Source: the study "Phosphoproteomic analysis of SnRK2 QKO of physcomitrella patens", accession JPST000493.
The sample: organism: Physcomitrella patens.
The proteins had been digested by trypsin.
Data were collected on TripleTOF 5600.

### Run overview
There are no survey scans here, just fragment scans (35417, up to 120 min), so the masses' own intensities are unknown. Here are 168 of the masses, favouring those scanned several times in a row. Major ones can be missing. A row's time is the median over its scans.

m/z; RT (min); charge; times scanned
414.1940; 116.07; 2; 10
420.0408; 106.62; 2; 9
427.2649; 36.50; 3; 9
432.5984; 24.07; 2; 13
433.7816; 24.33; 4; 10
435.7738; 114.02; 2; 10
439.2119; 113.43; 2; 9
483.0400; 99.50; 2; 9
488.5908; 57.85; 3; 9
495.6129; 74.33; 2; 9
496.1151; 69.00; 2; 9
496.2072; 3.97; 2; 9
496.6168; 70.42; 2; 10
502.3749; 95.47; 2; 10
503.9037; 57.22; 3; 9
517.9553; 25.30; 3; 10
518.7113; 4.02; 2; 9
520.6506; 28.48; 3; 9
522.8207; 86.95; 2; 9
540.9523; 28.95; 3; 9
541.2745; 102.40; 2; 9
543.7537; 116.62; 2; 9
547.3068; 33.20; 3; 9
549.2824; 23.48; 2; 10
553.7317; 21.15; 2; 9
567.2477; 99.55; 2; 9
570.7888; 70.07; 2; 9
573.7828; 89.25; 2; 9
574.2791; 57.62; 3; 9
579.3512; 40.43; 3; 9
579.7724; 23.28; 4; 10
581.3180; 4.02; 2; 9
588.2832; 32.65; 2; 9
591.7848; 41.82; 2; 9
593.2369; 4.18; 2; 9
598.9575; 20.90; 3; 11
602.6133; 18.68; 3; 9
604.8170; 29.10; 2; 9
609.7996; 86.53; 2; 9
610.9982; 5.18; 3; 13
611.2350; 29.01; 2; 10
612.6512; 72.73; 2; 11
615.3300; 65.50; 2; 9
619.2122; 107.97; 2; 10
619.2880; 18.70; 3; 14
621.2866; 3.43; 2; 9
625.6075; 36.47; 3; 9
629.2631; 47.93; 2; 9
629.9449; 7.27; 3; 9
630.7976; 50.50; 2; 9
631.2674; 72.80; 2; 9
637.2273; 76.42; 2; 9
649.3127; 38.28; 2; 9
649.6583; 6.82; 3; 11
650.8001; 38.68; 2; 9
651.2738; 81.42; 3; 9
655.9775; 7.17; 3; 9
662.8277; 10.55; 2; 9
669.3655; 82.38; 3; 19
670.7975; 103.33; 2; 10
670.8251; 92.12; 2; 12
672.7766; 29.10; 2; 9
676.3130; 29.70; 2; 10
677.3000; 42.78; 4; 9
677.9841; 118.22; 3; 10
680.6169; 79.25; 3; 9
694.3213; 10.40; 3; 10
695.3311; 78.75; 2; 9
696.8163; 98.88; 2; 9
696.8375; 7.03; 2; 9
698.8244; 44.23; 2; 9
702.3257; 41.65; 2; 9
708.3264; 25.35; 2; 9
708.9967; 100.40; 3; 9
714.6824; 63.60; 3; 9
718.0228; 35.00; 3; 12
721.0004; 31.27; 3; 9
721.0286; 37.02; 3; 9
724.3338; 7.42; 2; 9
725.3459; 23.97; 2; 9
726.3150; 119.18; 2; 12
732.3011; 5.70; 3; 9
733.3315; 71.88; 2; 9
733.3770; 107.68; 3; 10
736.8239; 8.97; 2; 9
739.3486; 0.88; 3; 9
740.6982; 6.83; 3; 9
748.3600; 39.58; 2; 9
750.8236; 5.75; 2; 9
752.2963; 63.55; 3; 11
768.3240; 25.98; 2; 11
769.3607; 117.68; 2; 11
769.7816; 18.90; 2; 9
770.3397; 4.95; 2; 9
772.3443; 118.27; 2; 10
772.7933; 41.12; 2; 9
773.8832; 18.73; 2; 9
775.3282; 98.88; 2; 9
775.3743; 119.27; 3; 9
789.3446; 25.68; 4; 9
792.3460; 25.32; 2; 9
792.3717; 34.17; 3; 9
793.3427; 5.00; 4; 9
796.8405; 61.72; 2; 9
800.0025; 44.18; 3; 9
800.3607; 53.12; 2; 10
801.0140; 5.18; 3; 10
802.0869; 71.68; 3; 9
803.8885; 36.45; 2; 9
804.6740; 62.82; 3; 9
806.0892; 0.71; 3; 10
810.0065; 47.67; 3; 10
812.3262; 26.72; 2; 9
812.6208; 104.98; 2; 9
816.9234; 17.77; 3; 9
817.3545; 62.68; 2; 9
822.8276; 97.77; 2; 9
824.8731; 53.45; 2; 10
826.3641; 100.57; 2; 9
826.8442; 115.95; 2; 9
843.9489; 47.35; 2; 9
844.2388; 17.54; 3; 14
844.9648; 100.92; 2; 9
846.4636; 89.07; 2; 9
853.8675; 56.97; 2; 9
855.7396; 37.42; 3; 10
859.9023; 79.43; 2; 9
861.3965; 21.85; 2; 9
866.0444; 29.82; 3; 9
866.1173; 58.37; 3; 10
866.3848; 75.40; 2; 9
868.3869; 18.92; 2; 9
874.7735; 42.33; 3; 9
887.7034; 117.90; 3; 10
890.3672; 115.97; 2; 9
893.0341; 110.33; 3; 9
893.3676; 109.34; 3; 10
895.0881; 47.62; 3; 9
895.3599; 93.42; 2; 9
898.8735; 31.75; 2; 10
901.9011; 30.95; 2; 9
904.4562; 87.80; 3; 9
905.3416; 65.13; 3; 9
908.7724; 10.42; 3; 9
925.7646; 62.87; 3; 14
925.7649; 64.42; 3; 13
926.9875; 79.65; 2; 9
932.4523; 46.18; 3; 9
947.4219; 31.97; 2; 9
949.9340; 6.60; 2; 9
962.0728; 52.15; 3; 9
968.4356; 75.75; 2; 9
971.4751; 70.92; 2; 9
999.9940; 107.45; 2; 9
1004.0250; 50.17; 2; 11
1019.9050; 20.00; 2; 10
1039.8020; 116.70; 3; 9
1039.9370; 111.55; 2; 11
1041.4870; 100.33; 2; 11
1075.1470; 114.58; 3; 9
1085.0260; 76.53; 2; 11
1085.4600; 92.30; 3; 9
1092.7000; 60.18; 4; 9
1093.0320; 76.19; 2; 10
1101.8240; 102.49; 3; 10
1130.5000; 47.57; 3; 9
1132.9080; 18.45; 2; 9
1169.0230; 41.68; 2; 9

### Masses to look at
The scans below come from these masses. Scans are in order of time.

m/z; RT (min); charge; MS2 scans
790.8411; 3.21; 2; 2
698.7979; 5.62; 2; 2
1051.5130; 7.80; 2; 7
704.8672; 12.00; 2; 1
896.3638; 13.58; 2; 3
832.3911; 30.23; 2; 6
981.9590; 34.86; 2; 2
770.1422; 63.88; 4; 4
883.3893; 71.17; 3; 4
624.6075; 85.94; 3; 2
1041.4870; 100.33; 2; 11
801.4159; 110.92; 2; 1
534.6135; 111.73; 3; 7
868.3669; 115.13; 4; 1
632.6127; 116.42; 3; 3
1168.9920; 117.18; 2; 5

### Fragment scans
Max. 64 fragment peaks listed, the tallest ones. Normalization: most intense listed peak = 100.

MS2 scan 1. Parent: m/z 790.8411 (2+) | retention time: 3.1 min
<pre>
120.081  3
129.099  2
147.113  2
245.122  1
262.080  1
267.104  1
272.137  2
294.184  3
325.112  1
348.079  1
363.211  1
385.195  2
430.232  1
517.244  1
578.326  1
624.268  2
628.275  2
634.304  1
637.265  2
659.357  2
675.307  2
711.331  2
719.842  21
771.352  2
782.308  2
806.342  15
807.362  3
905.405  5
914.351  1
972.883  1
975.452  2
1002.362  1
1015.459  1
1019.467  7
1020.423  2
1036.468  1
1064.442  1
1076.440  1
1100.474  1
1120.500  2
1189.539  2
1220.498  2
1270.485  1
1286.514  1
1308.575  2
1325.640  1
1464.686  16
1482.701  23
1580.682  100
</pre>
Ions assigned:
- 1580.682: parent
- 806.342: b8
- 1019.467: b10
- 905.405: b9
- 294.184: y2
- 120.081: immonium F
- 1120.500: b11
- 1189.539: b12-H3PO4
- 147.113: y1
- 1220.498: y11-H2O
- 634.304: b6
- 1270.485: b12-NH3
Sequences that fit:
1) RGEGFSGDVNTS(+79.97)FK, 0.95

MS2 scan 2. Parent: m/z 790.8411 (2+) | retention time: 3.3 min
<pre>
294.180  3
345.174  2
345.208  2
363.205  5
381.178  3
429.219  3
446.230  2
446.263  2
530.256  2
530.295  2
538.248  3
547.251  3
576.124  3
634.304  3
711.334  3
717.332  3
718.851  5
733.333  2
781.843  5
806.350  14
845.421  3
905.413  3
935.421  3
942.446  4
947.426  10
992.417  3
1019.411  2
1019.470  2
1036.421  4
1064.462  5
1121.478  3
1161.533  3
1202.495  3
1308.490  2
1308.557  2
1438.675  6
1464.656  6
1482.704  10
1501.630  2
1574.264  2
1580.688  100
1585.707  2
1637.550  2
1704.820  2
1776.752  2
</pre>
Same precursor as scan 1 and at about the same time. Recurring here: that scan's b6, b8, b9, b10 and y2.
Ions assigned:
- 1580.688: parent
- 806.350: b8
- 363.205: y3-H3PO4
- 781.843: parent-H2O²⁺
- 294.180: y2
- 634.304: b6
- 905.413: b9
- 1019.470: b10
Sequences that fit:
1) RGEGFSGDVNTS(+79.97)FK, 0.75
2) RGEGFSGDVNT(+79.97)SFK, 0.15
Localization is not certain.

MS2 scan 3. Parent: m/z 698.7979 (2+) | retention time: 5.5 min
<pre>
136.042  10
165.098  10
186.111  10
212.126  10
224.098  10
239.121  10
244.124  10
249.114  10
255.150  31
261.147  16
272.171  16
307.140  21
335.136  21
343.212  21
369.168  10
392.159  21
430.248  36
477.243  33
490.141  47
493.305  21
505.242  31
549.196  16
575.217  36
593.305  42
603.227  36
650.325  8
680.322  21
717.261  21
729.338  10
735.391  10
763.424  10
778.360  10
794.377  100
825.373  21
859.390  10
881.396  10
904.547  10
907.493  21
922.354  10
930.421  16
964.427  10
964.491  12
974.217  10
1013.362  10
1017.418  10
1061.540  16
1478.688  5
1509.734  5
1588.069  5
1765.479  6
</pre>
Ions assigned:
- 794.377: y7
- 490.141: b5
- 593.305: y5
- 430.248: y4
- 603.227: b6
- 255.150: y2-NH3
- 505.242: b6-H3PO4
- 392.159: b5-H3PO4
- 335.136: b4-H3PO4
- 343.212: y3
- 717.261: b7
- 272.171: y2
- 1061.540: y10
- 964.491: y9
Sequences that fit:
1) (-17.03)-QGS(+79.97)PGLNSYSAPR, 0.99

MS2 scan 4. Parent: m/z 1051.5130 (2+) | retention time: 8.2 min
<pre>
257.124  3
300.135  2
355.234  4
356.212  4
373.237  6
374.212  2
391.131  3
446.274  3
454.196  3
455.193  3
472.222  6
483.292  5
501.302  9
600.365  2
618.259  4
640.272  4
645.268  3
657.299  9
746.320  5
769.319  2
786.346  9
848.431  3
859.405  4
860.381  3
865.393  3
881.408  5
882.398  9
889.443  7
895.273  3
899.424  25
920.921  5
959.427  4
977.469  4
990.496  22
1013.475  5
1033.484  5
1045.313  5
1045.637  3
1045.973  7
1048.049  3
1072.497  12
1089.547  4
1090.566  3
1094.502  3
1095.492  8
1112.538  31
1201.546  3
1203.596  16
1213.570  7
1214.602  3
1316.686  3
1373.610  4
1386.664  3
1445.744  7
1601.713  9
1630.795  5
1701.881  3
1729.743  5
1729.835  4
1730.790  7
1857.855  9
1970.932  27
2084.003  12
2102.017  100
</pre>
Ions assigned:
- 2102.017: parent
- 1112.538: b11
- 1970.932: b18
- 899.424: b9
- 990.496: y8
- 1203.596: y10
- 1601.713: b15
- 657.299: b7
- 882.398: b9-NH3
- 786.346: b8
- 501.302: y4
- 1857.855: b17
- 1095.492: b11-NH3
- 889.443: y7
- 1213.570: b12
- 1445.744: y12
- 472.222: b5
- 373.237: y3
- 881.408: b9-H2O
- 1630.795: y14
- 483.292: y4-H2O
- 1013.475: b10
- 355.234: y3-H2O
- 356.212: y3-NH3
- 1373.610: b13
- 640.272: b7-NH3
- 1089.547: y9
- 454.196: b5-H2O
- 1316.686: y11
- 1701.881: y15
- 391.131: internal TC(+57.02)E
- 1094.502: b11-H2O
- 257.124: internal QQ
- 455.193: b5-NH3
- 769.319: b8-NH3
- 300.135: b3
- 600.365: y5
Sequences that fit:
1) GQNTAGQEINVTC(+57.02)EVQQLL, 0.99

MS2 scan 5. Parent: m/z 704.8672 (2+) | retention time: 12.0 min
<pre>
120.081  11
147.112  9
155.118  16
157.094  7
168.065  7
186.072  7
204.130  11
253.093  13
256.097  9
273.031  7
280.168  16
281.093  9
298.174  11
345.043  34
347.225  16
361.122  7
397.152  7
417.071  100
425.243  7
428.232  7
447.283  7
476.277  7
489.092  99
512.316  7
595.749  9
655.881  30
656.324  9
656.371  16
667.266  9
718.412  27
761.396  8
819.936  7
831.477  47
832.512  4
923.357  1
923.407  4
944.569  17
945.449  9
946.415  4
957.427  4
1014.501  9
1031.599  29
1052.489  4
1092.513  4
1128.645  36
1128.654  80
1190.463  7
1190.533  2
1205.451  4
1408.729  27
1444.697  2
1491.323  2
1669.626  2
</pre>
Ions assigned:
- 1128.654: y10
- 831.477: y7
- 655.881: parent-H3PO4²⁺
- 1031.599: y9
- 718.412: y6
- 1408.729: parent
- 944.569: y8
- 280.168: b3-H3PO4
- 347.225: y3
- 253.093: a2
- 147.112: y1
- 281.093: b2
- 476.277: y4
Sequences that fit:
1) S(+79.97)IPSILELESLK, 0.99

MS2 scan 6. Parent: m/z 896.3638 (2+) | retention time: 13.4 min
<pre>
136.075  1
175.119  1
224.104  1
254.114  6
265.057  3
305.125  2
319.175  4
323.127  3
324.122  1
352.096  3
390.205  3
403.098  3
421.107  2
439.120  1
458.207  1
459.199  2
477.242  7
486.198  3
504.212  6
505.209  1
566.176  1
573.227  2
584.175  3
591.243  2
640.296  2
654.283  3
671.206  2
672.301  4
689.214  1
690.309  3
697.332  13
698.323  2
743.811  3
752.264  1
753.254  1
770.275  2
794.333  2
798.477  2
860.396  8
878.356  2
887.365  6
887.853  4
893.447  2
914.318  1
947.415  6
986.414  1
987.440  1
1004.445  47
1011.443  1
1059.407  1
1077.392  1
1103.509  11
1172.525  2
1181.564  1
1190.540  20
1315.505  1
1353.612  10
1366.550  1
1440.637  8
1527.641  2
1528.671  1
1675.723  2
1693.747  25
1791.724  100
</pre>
Ions assigned:
- 1791.724: parent
- 1004.445: y10
- 1190.540: y12
- 697.332: y7
- 1103.509: y11
- 1353.612: y13
- 1440.637: y14
- 860.396: y8
- 477.242: y5
- 254.114: b3-H3PO4
- 887.365: parent-H2O²⁺
- 947.415: y9
- 504.212: b5-H3PO4
- 319.175: y3
- 887.853: parent-NH3²⁺
- 690.309: b7-H3PO4
- 265.057: b2
- 390.205: y4
- 584.175: b5-H2O
- 352.096: b3
- 640.296: y6
- 770.275: b7-H2O
- 1527.641: y15
- 591.243: b6-H3PO4
- 1172.525: y12-H2O
- 671.206: b6-H2O
- 421.107: b4-H2O
- 1077.392: b10-H2O
- 175.119: y1
- 689.214: b6
- 1315.505: b12
- 914.318: b9-H2O
- 439.120: b4
- 986.414: y10-H2O
- 136.075: immonium Y
Sequences that fit:
1) S(+79.97)PSSYSVGSYGYSAGSR, 0.95

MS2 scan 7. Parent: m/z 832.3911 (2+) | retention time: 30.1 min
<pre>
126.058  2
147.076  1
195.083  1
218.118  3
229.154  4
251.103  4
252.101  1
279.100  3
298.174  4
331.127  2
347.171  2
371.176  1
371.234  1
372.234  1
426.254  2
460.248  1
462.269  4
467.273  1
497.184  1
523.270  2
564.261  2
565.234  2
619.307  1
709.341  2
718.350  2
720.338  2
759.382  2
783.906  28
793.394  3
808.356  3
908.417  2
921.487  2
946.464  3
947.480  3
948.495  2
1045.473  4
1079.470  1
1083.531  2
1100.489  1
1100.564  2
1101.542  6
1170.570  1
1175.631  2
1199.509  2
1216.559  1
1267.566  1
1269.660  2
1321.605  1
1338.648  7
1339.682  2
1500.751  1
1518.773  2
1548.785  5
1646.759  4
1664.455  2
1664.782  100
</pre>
Ions assigned:
- 298.174: y3-H3PO4
- 229.154: y2
- 251.103: a2
- 1045.473: y9
- 279.100: b2
- 947.480: y9-H3PO4
- 908.417: y8
- 1083.531: b10-NH3
- 619.307: b6
Sequences that fit:
1) DYIGGIHTDKPAS(+79.97)PL, 0.85
2) DYIGGIHT(+79.97)DKPASPL, 0.05
Localization is not certain.

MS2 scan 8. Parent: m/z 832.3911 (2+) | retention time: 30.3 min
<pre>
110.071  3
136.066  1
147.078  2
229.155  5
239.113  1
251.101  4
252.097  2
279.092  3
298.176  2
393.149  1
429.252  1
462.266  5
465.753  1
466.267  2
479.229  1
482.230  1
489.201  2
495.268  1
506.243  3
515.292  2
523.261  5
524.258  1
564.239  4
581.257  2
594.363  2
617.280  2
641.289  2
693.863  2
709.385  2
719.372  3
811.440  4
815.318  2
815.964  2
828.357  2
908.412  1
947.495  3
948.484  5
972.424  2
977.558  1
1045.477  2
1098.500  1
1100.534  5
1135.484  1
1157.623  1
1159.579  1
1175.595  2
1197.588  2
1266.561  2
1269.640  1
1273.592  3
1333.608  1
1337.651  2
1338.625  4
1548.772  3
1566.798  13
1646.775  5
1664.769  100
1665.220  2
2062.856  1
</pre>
The same precursor as scan 7 and at about the same time. The peaks in common include that scan's y2, y8 and y9.
Ions assigned:
- 1100.534: b10
- 229.155: y2
- 251.101: a2
- 564.239: y5
- 110.071: immonium H
- 947.495: y9-H3PO4
- 1548.772: y14
- 1045.477: y9
- 709.385: y7-H3PO4
- 298.176: y3-H3PO4
- 972.424: b9
- 466.267: y5-H3PO4
- 594.363: y6-H3PO4
- 1337.651: b13-H3PO4
- 1197.588: b11
- 908.412: y8
Sequences that fit:
1) DYIGGIHTDKPAS(+79.97)PL, 0.99

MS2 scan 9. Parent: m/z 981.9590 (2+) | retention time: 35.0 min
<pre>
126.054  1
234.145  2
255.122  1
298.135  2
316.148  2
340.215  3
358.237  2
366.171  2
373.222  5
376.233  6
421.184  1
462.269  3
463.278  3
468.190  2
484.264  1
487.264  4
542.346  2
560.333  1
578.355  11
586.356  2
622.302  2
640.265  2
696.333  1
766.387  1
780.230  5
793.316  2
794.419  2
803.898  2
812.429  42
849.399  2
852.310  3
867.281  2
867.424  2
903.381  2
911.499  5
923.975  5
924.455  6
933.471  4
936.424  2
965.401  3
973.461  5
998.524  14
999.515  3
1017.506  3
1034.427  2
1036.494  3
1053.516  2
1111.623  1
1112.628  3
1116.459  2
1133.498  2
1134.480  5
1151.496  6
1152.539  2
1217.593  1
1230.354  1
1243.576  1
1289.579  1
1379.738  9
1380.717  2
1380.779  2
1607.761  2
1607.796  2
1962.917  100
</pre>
Ions assigned:
- 1962.917: parent
- 812.429: y7
- 998.524: y9
- 1379.738: y13
- 1151.496: b11
- 973.461: parent-NH3²⁺
- 373.222: y3
- 1134.480: b11-NH3
- 911.499: y8
- 487.264: y4
- 965.401: b9
- 852.310: b8
- 867.424: b9-H3PO4
- 1034.427: b10-H2O
- 298.135: b3-H2O
- 316.148: b3
- 794.419: y7-H2O
- 1053.516: b11-H3PO4
- 1133.498: b11-H2O
- 1111.623: y10
Sequences that fit:
1) VSETS(+79.97)PGNLSVPEVNPTR, 0.65
2) VSET(+79.97)SPGNLSVPEVNPTR, 0.25
Localization is not certain.

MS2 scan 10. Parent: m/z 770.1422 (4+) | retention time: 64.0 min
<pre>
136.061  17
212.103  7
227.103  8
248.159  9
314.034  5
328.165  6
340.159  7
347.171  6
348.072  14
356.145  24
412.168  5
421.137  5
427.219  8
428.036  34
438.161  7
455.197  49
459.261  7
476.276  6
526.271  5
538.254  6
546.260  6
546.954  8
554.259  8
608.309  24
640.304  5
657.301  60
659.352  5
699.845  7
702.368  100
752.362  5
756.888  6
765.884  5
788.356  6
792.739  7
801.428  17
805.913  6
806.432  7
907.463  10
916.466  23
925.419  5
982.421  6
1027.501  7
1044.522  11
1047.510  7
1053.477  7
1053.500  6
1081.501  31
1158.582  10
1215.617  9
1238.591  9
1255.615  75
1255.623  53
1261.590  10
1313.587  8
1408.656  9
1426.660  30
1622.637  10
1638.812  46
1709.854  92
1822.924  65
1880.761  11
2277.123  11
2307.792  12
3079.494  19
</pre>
Ions assigned:
- 702.368: y6
- 1709.854: b16
- 1255.615: y11
- 1822.924: b17
- 1638.812: b15
- 1081.501: b10
- 1426.660: b13
- 608.309: b17³⁺
- 356.145: internal PEE
- 916.466: y8
- 801.428: y7
- 1044.522: y9
- 2277.123: b21
- 1261.590: b12-H2O
- 1158.582: y10
- 1408.656: b13-H2O
- 248.159: y2
- 1238.591: y11-NH3
- 554.259: internal PNQDV
- 546.954: b15³⁺
- 227.103: internal PE
- 212.103: internal PN
- 459.261: internal PTFL
- 792.739: b22³⁺
- 1027.501: y9-NH3
- 328.165: b3
- 982.421: b9
- 476.276: y4
- 788.356: b7
- 1053.500: a10
- 640.304: b12²⁺
- 925.419: b8
- 765.884: parent-NH3⁴⁺
Sequences that fit:
1) AQQGEHHHGVPTFLVALPNQDVPEEVTK, 0.99

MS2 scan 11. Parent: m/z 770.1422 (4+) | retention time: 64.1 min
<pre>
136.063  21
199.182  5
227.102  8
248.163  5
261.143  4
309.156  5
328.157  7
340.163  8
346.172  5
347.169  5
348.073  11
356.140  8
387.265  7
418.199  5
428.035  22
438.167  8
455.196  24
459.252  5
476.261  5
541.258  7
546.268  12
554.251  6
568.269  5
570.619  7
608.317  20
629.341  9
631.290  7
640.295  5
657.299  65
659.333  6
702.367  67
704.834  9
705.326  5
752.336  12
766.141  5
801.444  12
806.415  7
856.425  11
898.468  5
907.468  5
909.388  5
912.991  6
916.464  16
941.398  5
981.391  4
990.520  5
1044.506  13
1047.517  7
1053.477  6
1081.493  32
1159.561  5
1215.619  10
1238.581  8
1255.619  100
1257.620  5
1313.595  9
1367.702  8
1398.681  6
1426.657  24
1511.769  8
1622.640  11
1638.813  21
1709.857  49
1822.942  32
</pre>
The same precursor as scan 10 and at about the same time. Recurring here: that scan's b17, b17³⁺, y2, y6, y7, y8, y9 and y11.
Ions assigned:
- 1255.619: y11
- 702.367: y6
- 1709.857: b16
- 1081.493: b10
- 1822.942: b17
- 1426.657: b13
- 1638.813: b15
- 608.317: b17³⁺
- 916.464: y8
- 1044.506: y9
- 801.444: y7
- 704.834: b13-H2O²⁺
- 340.163: internal PNQ
- 1238.581: y11-NH3
- 227.102: internal PE
- 570.619: b16³⁺
- 631.290: b12-H2O²⁺
- 328.157: b3
- 541.258: b10²⁺
- 459.252: y4-NH3
- 640.295: b12²⁺
- 705.326: b13-NH3²⁺
- 990.520: y18-NH3²⁺
- 898.468: y24³⁺
- 248.163: y2
Sequences that fit:
1) AQQGEHHHGVPTFLVALPNQDVPEEVTK, 0.90

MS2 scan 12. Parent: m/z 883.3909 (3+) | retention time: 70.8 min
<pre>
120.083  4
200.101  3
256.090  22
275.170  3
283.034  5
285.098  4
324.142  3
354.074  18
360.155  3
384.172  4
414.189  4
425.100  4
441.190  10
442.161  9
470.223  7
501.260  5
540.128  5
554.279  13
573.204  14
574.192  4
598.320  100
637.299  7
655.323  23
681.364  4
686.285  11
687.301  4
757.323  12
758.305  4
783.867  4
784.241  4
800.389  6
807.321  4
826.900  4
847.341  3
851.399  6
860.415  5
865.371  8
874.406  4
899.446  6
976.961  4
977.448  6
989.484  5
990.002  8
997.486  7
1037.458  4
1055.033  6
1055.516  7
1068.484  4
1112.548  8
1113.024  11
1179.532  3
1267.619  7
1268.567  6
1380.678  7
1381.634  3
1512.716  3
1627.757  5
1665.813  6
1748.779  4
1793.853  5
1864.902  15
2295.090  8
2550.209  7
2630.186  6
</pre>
Ions assigned:
- 598.320: y5
- 256.090: b3-H3PO4
- 354.074: b3
- 1864.902: y17
- 573.204: b6-H3PO4
- 757.323: b8-H3PO4
- 686.285: b7-H3PO4
- 442.161: b5-H3PO4
- 1112.548: y20²⁺
- 2295.090: y21
- 899.446: y8
- 800.389: y7
- 1055.033: y19²⁺
- 1665.813: y15
- 1793.853: y16
- 283.034: b2
- 989.484: y18²⁺
- 540.128: b5
- 501.260: y4
- 425.100: b4
- 783.867: y14²⁺
- 275.170: y2
- 200.101: internal AQ
Sequences that fit:
1) S(+79.97)DAADMLAQVESNHTVVSDPPEQK, 0.99

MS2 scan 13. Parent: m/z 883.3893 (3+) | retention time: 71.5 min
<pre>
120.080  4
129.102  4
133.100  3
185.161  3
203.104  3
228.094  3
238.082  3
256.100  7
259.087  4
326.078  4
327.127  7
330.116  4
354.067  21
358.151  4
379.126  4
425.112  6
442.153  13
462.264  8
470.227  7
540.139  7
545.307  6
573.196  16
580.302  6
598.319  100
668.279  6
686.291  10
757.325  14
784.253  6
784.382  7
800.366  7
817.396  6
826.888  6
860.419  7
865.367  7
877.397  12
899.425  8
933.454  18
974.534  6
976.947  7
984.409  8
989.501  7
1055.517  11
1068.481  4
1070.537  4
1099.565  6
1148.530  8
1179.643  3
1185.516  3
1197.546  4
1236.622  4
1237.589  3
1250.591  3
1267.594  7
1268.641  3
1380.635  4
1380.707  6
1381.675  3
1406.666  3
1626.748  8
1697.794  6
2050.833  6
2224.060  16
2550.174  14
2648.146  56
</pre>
Same precursor as scan 12. The peaks in common include that scan's b3, b5, y5 and y18²⁺.
Ions assigned:
- 598.319: y5
- 2648.146: parent
- 354.067: b3
- 573.196: b6-H3PO4
- 2224.060: y20
- 757.325: b8-H3PO4
- 442.153: b5-H3PO4
- 877.397: parent-H2O³⁺
- 686.291: b7-H3PO4
- 989.501: y18²⁺
- 540.139: b5
- 800.366: y7
- 976.947: b19-H3PO4²⁺
- 327.127: b4-H3PO4
- 2050.833: b19
- 425.112: b4
- 580.302: y5-H2O
- 784.253: b7
- 1099.565: y10
- 129.102: y1-H2O
- 326.078: a3
- 1236.622: y11
Sequences that fit:
1) S(+79.97)DAADMLAQVESNHTVVSDPPEQK, 0.90

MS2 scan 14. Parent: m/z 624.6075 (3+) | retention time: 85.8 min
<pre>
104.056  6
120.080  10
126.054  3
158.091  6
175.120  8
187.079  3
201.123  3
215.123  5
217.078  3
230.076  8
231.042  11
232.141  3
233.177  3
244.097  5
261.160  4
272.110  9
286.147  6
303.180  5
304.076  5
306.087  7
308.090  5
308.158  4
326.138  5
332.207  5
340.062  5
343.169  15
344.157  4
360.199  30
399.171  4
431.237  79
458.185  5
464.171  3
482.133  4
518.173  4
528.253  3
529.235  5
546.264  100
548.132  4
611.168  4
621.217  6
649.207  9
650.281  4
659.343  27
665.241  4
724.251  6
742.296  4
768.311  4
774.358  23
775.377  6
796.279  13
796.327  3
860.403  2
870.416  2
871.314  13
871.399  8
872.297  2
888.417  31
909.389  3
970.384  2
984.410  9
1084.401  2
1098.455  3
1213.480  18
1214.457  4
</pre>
Ions assigned:
- 546.264: y6
- 431.237: y5
- 888.417: y9
- 360.199: y4
- 659.343: y7
- 1213.480: b8
- 343.169: y4-NH3
- 871.314: b5
- 120.080: immonium F
- 984.410: b6
- 175.120: y1
- 871.399: y9-NH3
- 230.076: internal ND
- 158.091: y1-NH3
- 286.147: y3-NH3
- 724.251: b4
- 303.180: y3
- 529.235: y6-NH3
- 611.168: b3
- 261.160: internal LF
- 232.141: y2
- 528.253: y6-H2O
- 1098.455: b7
- 870.416: y9-H2O
Sequences that fit:
1) MC(+305.07)ALFINDLDAGAGR, 0.85

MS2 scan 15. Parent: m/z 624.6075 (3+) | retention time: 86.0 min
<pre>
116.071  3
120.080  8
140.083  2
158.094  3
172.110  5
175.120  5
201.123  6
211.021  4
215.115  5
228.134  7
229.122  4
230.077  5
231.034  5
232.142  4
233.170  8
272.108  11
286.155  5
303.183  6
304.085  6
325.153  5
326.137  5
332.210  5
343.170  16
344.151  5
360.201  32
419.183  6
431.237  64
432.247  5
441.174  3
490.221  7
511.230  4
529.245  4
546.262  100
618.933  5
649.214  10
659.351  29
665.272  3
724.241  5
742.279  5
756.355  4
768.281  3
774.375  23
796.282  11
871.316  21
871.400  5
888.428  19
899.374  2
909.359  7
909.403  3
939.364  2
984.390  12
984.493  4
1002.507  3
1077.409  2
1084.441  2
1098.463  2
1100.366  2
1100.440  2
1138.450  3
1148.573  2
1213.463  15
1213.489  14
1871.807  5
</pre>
Same precursor as scan 14 and at about the same time. The peaks in common include that scan's y1, y2, y3, y4, y5, y6, y7 and y9.
Ions assigned:
- 546.262: y6
- 431.237: y5
- 360.201: y4
- 659.351: y7
- 774.375: y8
- 871.316: b5
- 888.428: y9
- 343.170: y4-NH3
- 1213.463: b8
- 984.390: b6
- 120.080: immonium F
- 228.134: internal IN
- 303.183: y3
- 1871.807: parent
- 215.115: y2-NH3
- 286.155: y3-NH3
- 871.400: y9-NH3
- 175.120: y1
- 230.077: internal ND
- 618.933: parent-NH3³⁺
- 724.241: b4
- 529.245: y6-NH3
- 756.355: y8-H2O
- 232.142: y2
- 984.493: y10-NH3
- 158.094: y1-NH3
- 1098.463: b7
- 1148.573: y11
Sequences that fit:
1) MC(+305.07)ALFINDLDAGAGR, 0.85

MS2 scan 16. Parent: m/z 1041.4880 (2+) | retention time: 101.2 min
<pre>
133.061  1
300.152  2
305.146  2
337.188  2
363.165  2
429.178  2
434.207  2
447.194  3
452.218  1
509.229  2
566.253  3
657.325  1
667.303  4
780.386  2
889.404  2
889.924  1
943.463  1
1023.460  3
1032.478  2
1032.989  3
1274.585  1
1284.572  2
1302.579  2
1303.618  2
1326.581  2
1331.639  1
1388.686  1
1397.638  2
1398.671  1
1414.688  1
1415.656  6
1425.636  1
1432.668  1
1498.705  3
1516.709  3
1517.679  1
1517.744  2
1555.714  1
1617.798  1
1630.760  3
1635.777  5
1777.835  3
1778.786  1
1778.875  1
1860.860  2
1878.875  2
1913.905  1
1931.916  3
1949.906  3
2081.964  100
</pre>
Ions assigned:
- 2081.964: parent
- 1415.656: b12
- 1635.777: y15
- 667.303: y7
- 1777.835: b16
- 1516.709: b13
- 447.194: b4
- 1630.760: b15
- 1498.705: b13-H2O
- 1032.989: parent-NH3²⁺
- 1949.906: b18
- 1931.916: b18-H2O
- 566.253: y6
- 305.146: y3
- 429.178: b4-H2O
- 1878.875: b17
- 780.386: y8
- 1860.860: b17-H2O
- 1032.478: parent-H2O²⁺
- 1326.581: y12
- 1302.579: b11
- 1284.572: b11-H2O
- 1397.638: b12-H2O
- 434.207: y4-H2O
- 889.404: b16²⁺
- 300.152: b3
- 363.165: internal TGGF
- 509.229: y5
- 1617.798: y15-H2O
- 452.218: y4
- 133.061: y1
- 1555.714: b14-H2O
- 657.325: b6
- 943.463: y9
- 1274.585: a11
- 1425.636: y13
Sequences that fit:
1) ELGM(+15.99)PIVMHDYLTGGFTAN, 0.99

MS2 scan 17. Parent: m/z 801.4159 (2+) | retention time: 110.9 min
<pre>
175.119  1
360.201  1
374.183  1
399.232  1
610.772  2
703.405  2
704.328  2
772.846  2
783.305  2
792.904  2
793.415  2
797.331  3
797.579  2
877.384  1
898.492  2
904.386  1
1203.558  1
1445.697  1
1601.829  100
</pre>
Ions assigned:
- 792.904: parent-NH3²⁺
- 704.328: y6
- 898.492: b8
- 175.119: y1
- 360.201: y3
- 399.232: b3
- 1445.697: y13
Sequences that fit:
1) RLESIGLENTEANR, 0.90

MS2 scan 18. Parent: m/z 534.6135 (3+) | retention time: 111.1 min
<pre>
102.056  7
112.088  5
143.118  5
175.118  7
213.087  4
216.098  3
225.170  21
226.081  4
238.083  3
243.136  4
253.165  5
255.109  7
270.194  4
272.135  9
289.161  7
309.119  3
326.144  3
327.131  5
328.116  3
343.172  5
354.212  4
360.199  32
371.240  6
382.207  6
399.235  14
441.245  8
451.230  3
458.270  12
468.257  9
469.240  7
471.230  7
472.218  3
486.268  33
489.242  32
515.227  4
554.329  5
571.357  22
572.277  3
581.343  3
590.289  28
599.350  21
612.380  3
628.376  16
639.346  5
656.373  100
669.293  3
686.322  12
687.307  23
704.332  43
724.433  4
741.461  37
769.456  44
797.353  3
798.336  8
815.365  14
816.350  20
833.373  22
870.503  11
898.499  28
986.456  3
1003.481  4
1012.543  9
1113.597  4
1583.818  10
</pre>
The same neutral mass as scan 17, at another charge and at about the same time. The peaks in common include that scan's b3, b8, y1, y3 and y6.
Ions assigned:
- 656.373: b6
- 769.456: b7
- 704.332: y6
- 741.461: a7
- 486.268: b4
- 360.199: y3
- 489.242: y4
- 898.499: b8
- 590.289: y5
- 687.307: y6-NH3
- 833.373: y7
- 571.357: a5
- 599.350: b5
- 816.350: y7-NH3
- 628.376: a6
- 399.235: b3
- 815.365: y7-H2O
- 686.322: y6-H2O
- 458.270: a4
- 870.503: a8
- 1012.543: b9
- 468.257: b4-H2O
- 272.135: y2-NH3
- 469.240: b4-NH3
- 289.161: y2
- 175.118: y1
- 102.056: immonium E
- 471.230: y4-H2O
- 382.207: b3-NH3
- 371.240: a3
- 639.346: b6-NH3
- 343.172: y3-NH3
- 112.088: immonium R-NH3
- 253.165: b2-NH3
- 270.194: b2
- 243.136: internal LE
- 1113.597: b10
- 1003.481: y9
- 986.456: y9-NH3
- 472.218: y4-NH3
- 216.098: internal NT
- 581.343: b5-H2O
- 572.277: y5-H2O
Sequences that fit:
1) RLESIGLENTEANR, 0.99

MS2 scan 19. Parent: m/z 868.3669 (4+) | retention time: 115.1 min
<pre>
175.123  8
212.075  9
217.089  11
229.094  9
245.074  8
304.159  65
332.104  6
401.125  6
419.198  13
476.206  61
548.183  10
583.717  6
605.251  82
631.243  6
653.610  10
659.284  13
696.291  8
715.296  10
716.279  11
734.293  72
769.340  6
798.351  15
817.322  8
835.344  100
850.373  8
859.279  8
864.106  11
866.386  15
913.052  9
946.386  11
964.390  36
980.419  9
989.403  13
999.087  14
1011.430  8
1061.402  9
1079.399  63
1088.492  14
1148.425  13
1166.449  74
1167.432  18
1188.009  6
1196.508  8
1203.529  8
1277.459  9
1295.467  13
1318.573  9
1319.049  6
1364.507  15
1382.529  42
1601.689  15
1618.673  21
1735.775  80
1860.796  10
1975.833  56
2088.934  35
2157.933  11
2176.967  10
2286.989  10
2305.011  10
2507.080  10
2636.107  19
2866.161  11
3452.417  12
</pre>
Ions assigned:
- 835.344: y7
- 605.251: y5
- 1166.449: y10
- 734.293: y6
- 304.159: y2
- 1079.399: y9
- 476.206: y4
- 1975.833: b17
- 1382.529: y12
- 964.390: y8
- 2088.934: b18
- 1618.673: b14
- 2636.107: b23
- 1364.507: y12-H2O
- 1601.689: b14-NH3
- 866.386: b15²⁺
- 999.087: b26³⁺
- 1088.492: b19²⁺
- 659.284: b17³⁺
- 1295.467: y11
- 1148.425: y10-H2O
- 864.106: parent-NH3⁴⁺
- 946.386: y8-H2O
- 716.279: y6-H2O
- 2157.933: b19-H2O
- 2866.161: b25
- 1860.796: b16
- 2305.011: b20
- 2286.989: b20-H2O
- 2507.080: b22
- 913.052: b24³⁺
- 1061.402: y9-H2O
- 1318.573: b23²⁺
- 229.094: b2
- 1277.459: y11-H2O
- 817.322: y7-H2O
- 696.291: b6-NH3
- 850.373: b7
- 1196.508: b21²⁺
- 1203.529: b10
- 1188.009: b21-NH3²⁺
- 583.717: y10²⁺
Sequences that fit:
1) NNEQNLHSEHEGTQIEDISESDETEEGDER, 0.99

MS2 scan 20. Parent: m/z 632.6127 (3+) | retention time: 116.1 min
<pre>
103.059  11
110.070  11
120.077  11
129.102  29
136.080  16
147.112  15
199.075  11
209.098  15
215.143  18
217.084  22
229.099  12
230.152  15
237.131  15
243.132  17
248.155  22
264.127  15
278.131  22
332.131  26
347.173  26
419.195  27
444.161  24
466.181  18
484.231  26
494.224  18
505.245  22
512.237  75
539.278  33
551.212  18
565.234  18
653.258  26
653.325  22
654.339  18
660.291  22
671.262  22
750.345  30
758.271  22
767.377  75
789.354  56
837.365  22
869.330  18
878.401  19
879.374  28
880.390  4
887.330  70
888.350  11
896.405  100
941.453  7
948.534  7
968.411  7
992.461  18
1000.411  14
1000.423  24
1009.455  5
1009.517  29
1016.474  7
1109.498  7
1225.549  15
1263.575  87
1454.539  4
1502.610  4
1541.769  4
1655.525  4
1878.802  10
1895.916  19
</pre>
Ions assigned:
- 896.405: y8
- 767.377: y7
- 887.330: b8
- 789.354: b8-H3PO4
- 539.278: y5
- 750.345: y7-NH3
- 129.102: y1-H2O
- 879.374: y8-NH3
- 444.161: b8²⁺
- 653.325: y6
- 505.245: y9²⁺
- 671.262: b6
- 878.401: y8-H2O
- 565.234: b10²⁺
- 869.330: b8-H2O
- 992.461: y9-NH3
- 243.132: internal EL
- 147.112: y1
- 230.152: y2-H2O
- 1225.549: y11
- 1000.411: b9
- 110.070: immonium H
Sequences that fit:
1) AHS(+79.97)PPTSELENNGSFTK, 0.85

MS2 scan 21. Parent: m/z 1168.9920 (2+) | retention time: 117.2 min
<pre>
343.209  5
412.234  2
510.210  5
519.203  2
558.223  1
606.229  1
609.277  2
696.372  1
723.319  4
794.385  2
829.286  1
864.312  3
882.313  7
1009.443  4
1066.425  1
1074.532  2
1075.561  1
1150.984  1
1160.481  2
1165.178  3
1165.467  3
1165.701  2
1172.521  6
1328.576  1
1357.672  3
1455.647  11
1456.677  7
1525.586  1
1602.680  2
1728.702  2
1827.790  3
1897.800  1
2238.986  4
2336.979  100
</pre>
Ions assigned:
- 2336.979: parent
- 1455.647: y13
- 882.313: b9
- 1172.521: y10
- 510.210: y4
- 343.209: y3
- 1009.443: y9
- 723.319: y6
- 1165.467: b12
- 864.312: b9-H2O
- 1827.790: b18
- 1357.672: y13-H3PO4
- 1602.680: y14
- 519.203: b6
- 609.277: y5
- 1160.481: parent-NH3²⁺
- 412.234: y4-H3PO4
- 1074.532: y10-H3PO4
- 1728.702: b17
- 696.372: y7-H3PO4
- 1525.586: b15-H2O
- 606.229: b7
Sequences that fit:
1) DTGASSSEM(+15.99)PSVYNTANVS(+79.97)PAR, 0.99

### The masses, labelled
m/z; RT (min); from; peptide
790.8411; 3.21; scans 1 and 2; RGEGFSGDVNTS(+79.97)FK
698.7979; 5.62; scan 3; (-17.03)-QGS(+79.97)PGLNSYSAPR
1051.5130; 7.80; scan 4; GQNTAGQEINVTC(+57.02)EVQQLL
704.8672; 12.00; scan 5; S(+79.97)IPSILELESLK
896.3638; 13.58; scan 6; S(+79.97)PSSYSVGSYGYSAGSR
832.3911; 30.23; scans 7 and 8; DYIGGIHTDKPAS(+79.97)PL
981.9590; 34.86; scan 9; VSETS(+79.97)PGNLSVPEVNPTR (site uncertain)
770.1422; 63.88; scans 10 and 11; AQQGEHHHGVPTFLVALPNQDVPEEVTK
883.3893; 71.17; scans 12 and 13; S(+79.97)DAADMLAQVESNHTVVSDPPEQK
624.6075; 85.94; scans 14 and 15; MC(+305.07)ALFINDLDAGAGR
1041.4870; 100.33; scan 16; ELGM(+15.99)PIVMHDYLTGGFTAN
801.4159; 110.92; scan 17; RLESIGLENTEANR
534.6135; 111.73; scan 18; RLESIGLENTEANR
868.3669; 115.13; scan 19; NNEQNLHSEHEGTQIEDISESDETEEGDER
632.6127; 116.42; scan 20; AHS(+79.97)PPTSELENNGSFTK
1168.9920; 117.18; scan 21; DTGASSSEM(+15.99)PSVYNTANVS(+79.97)PAR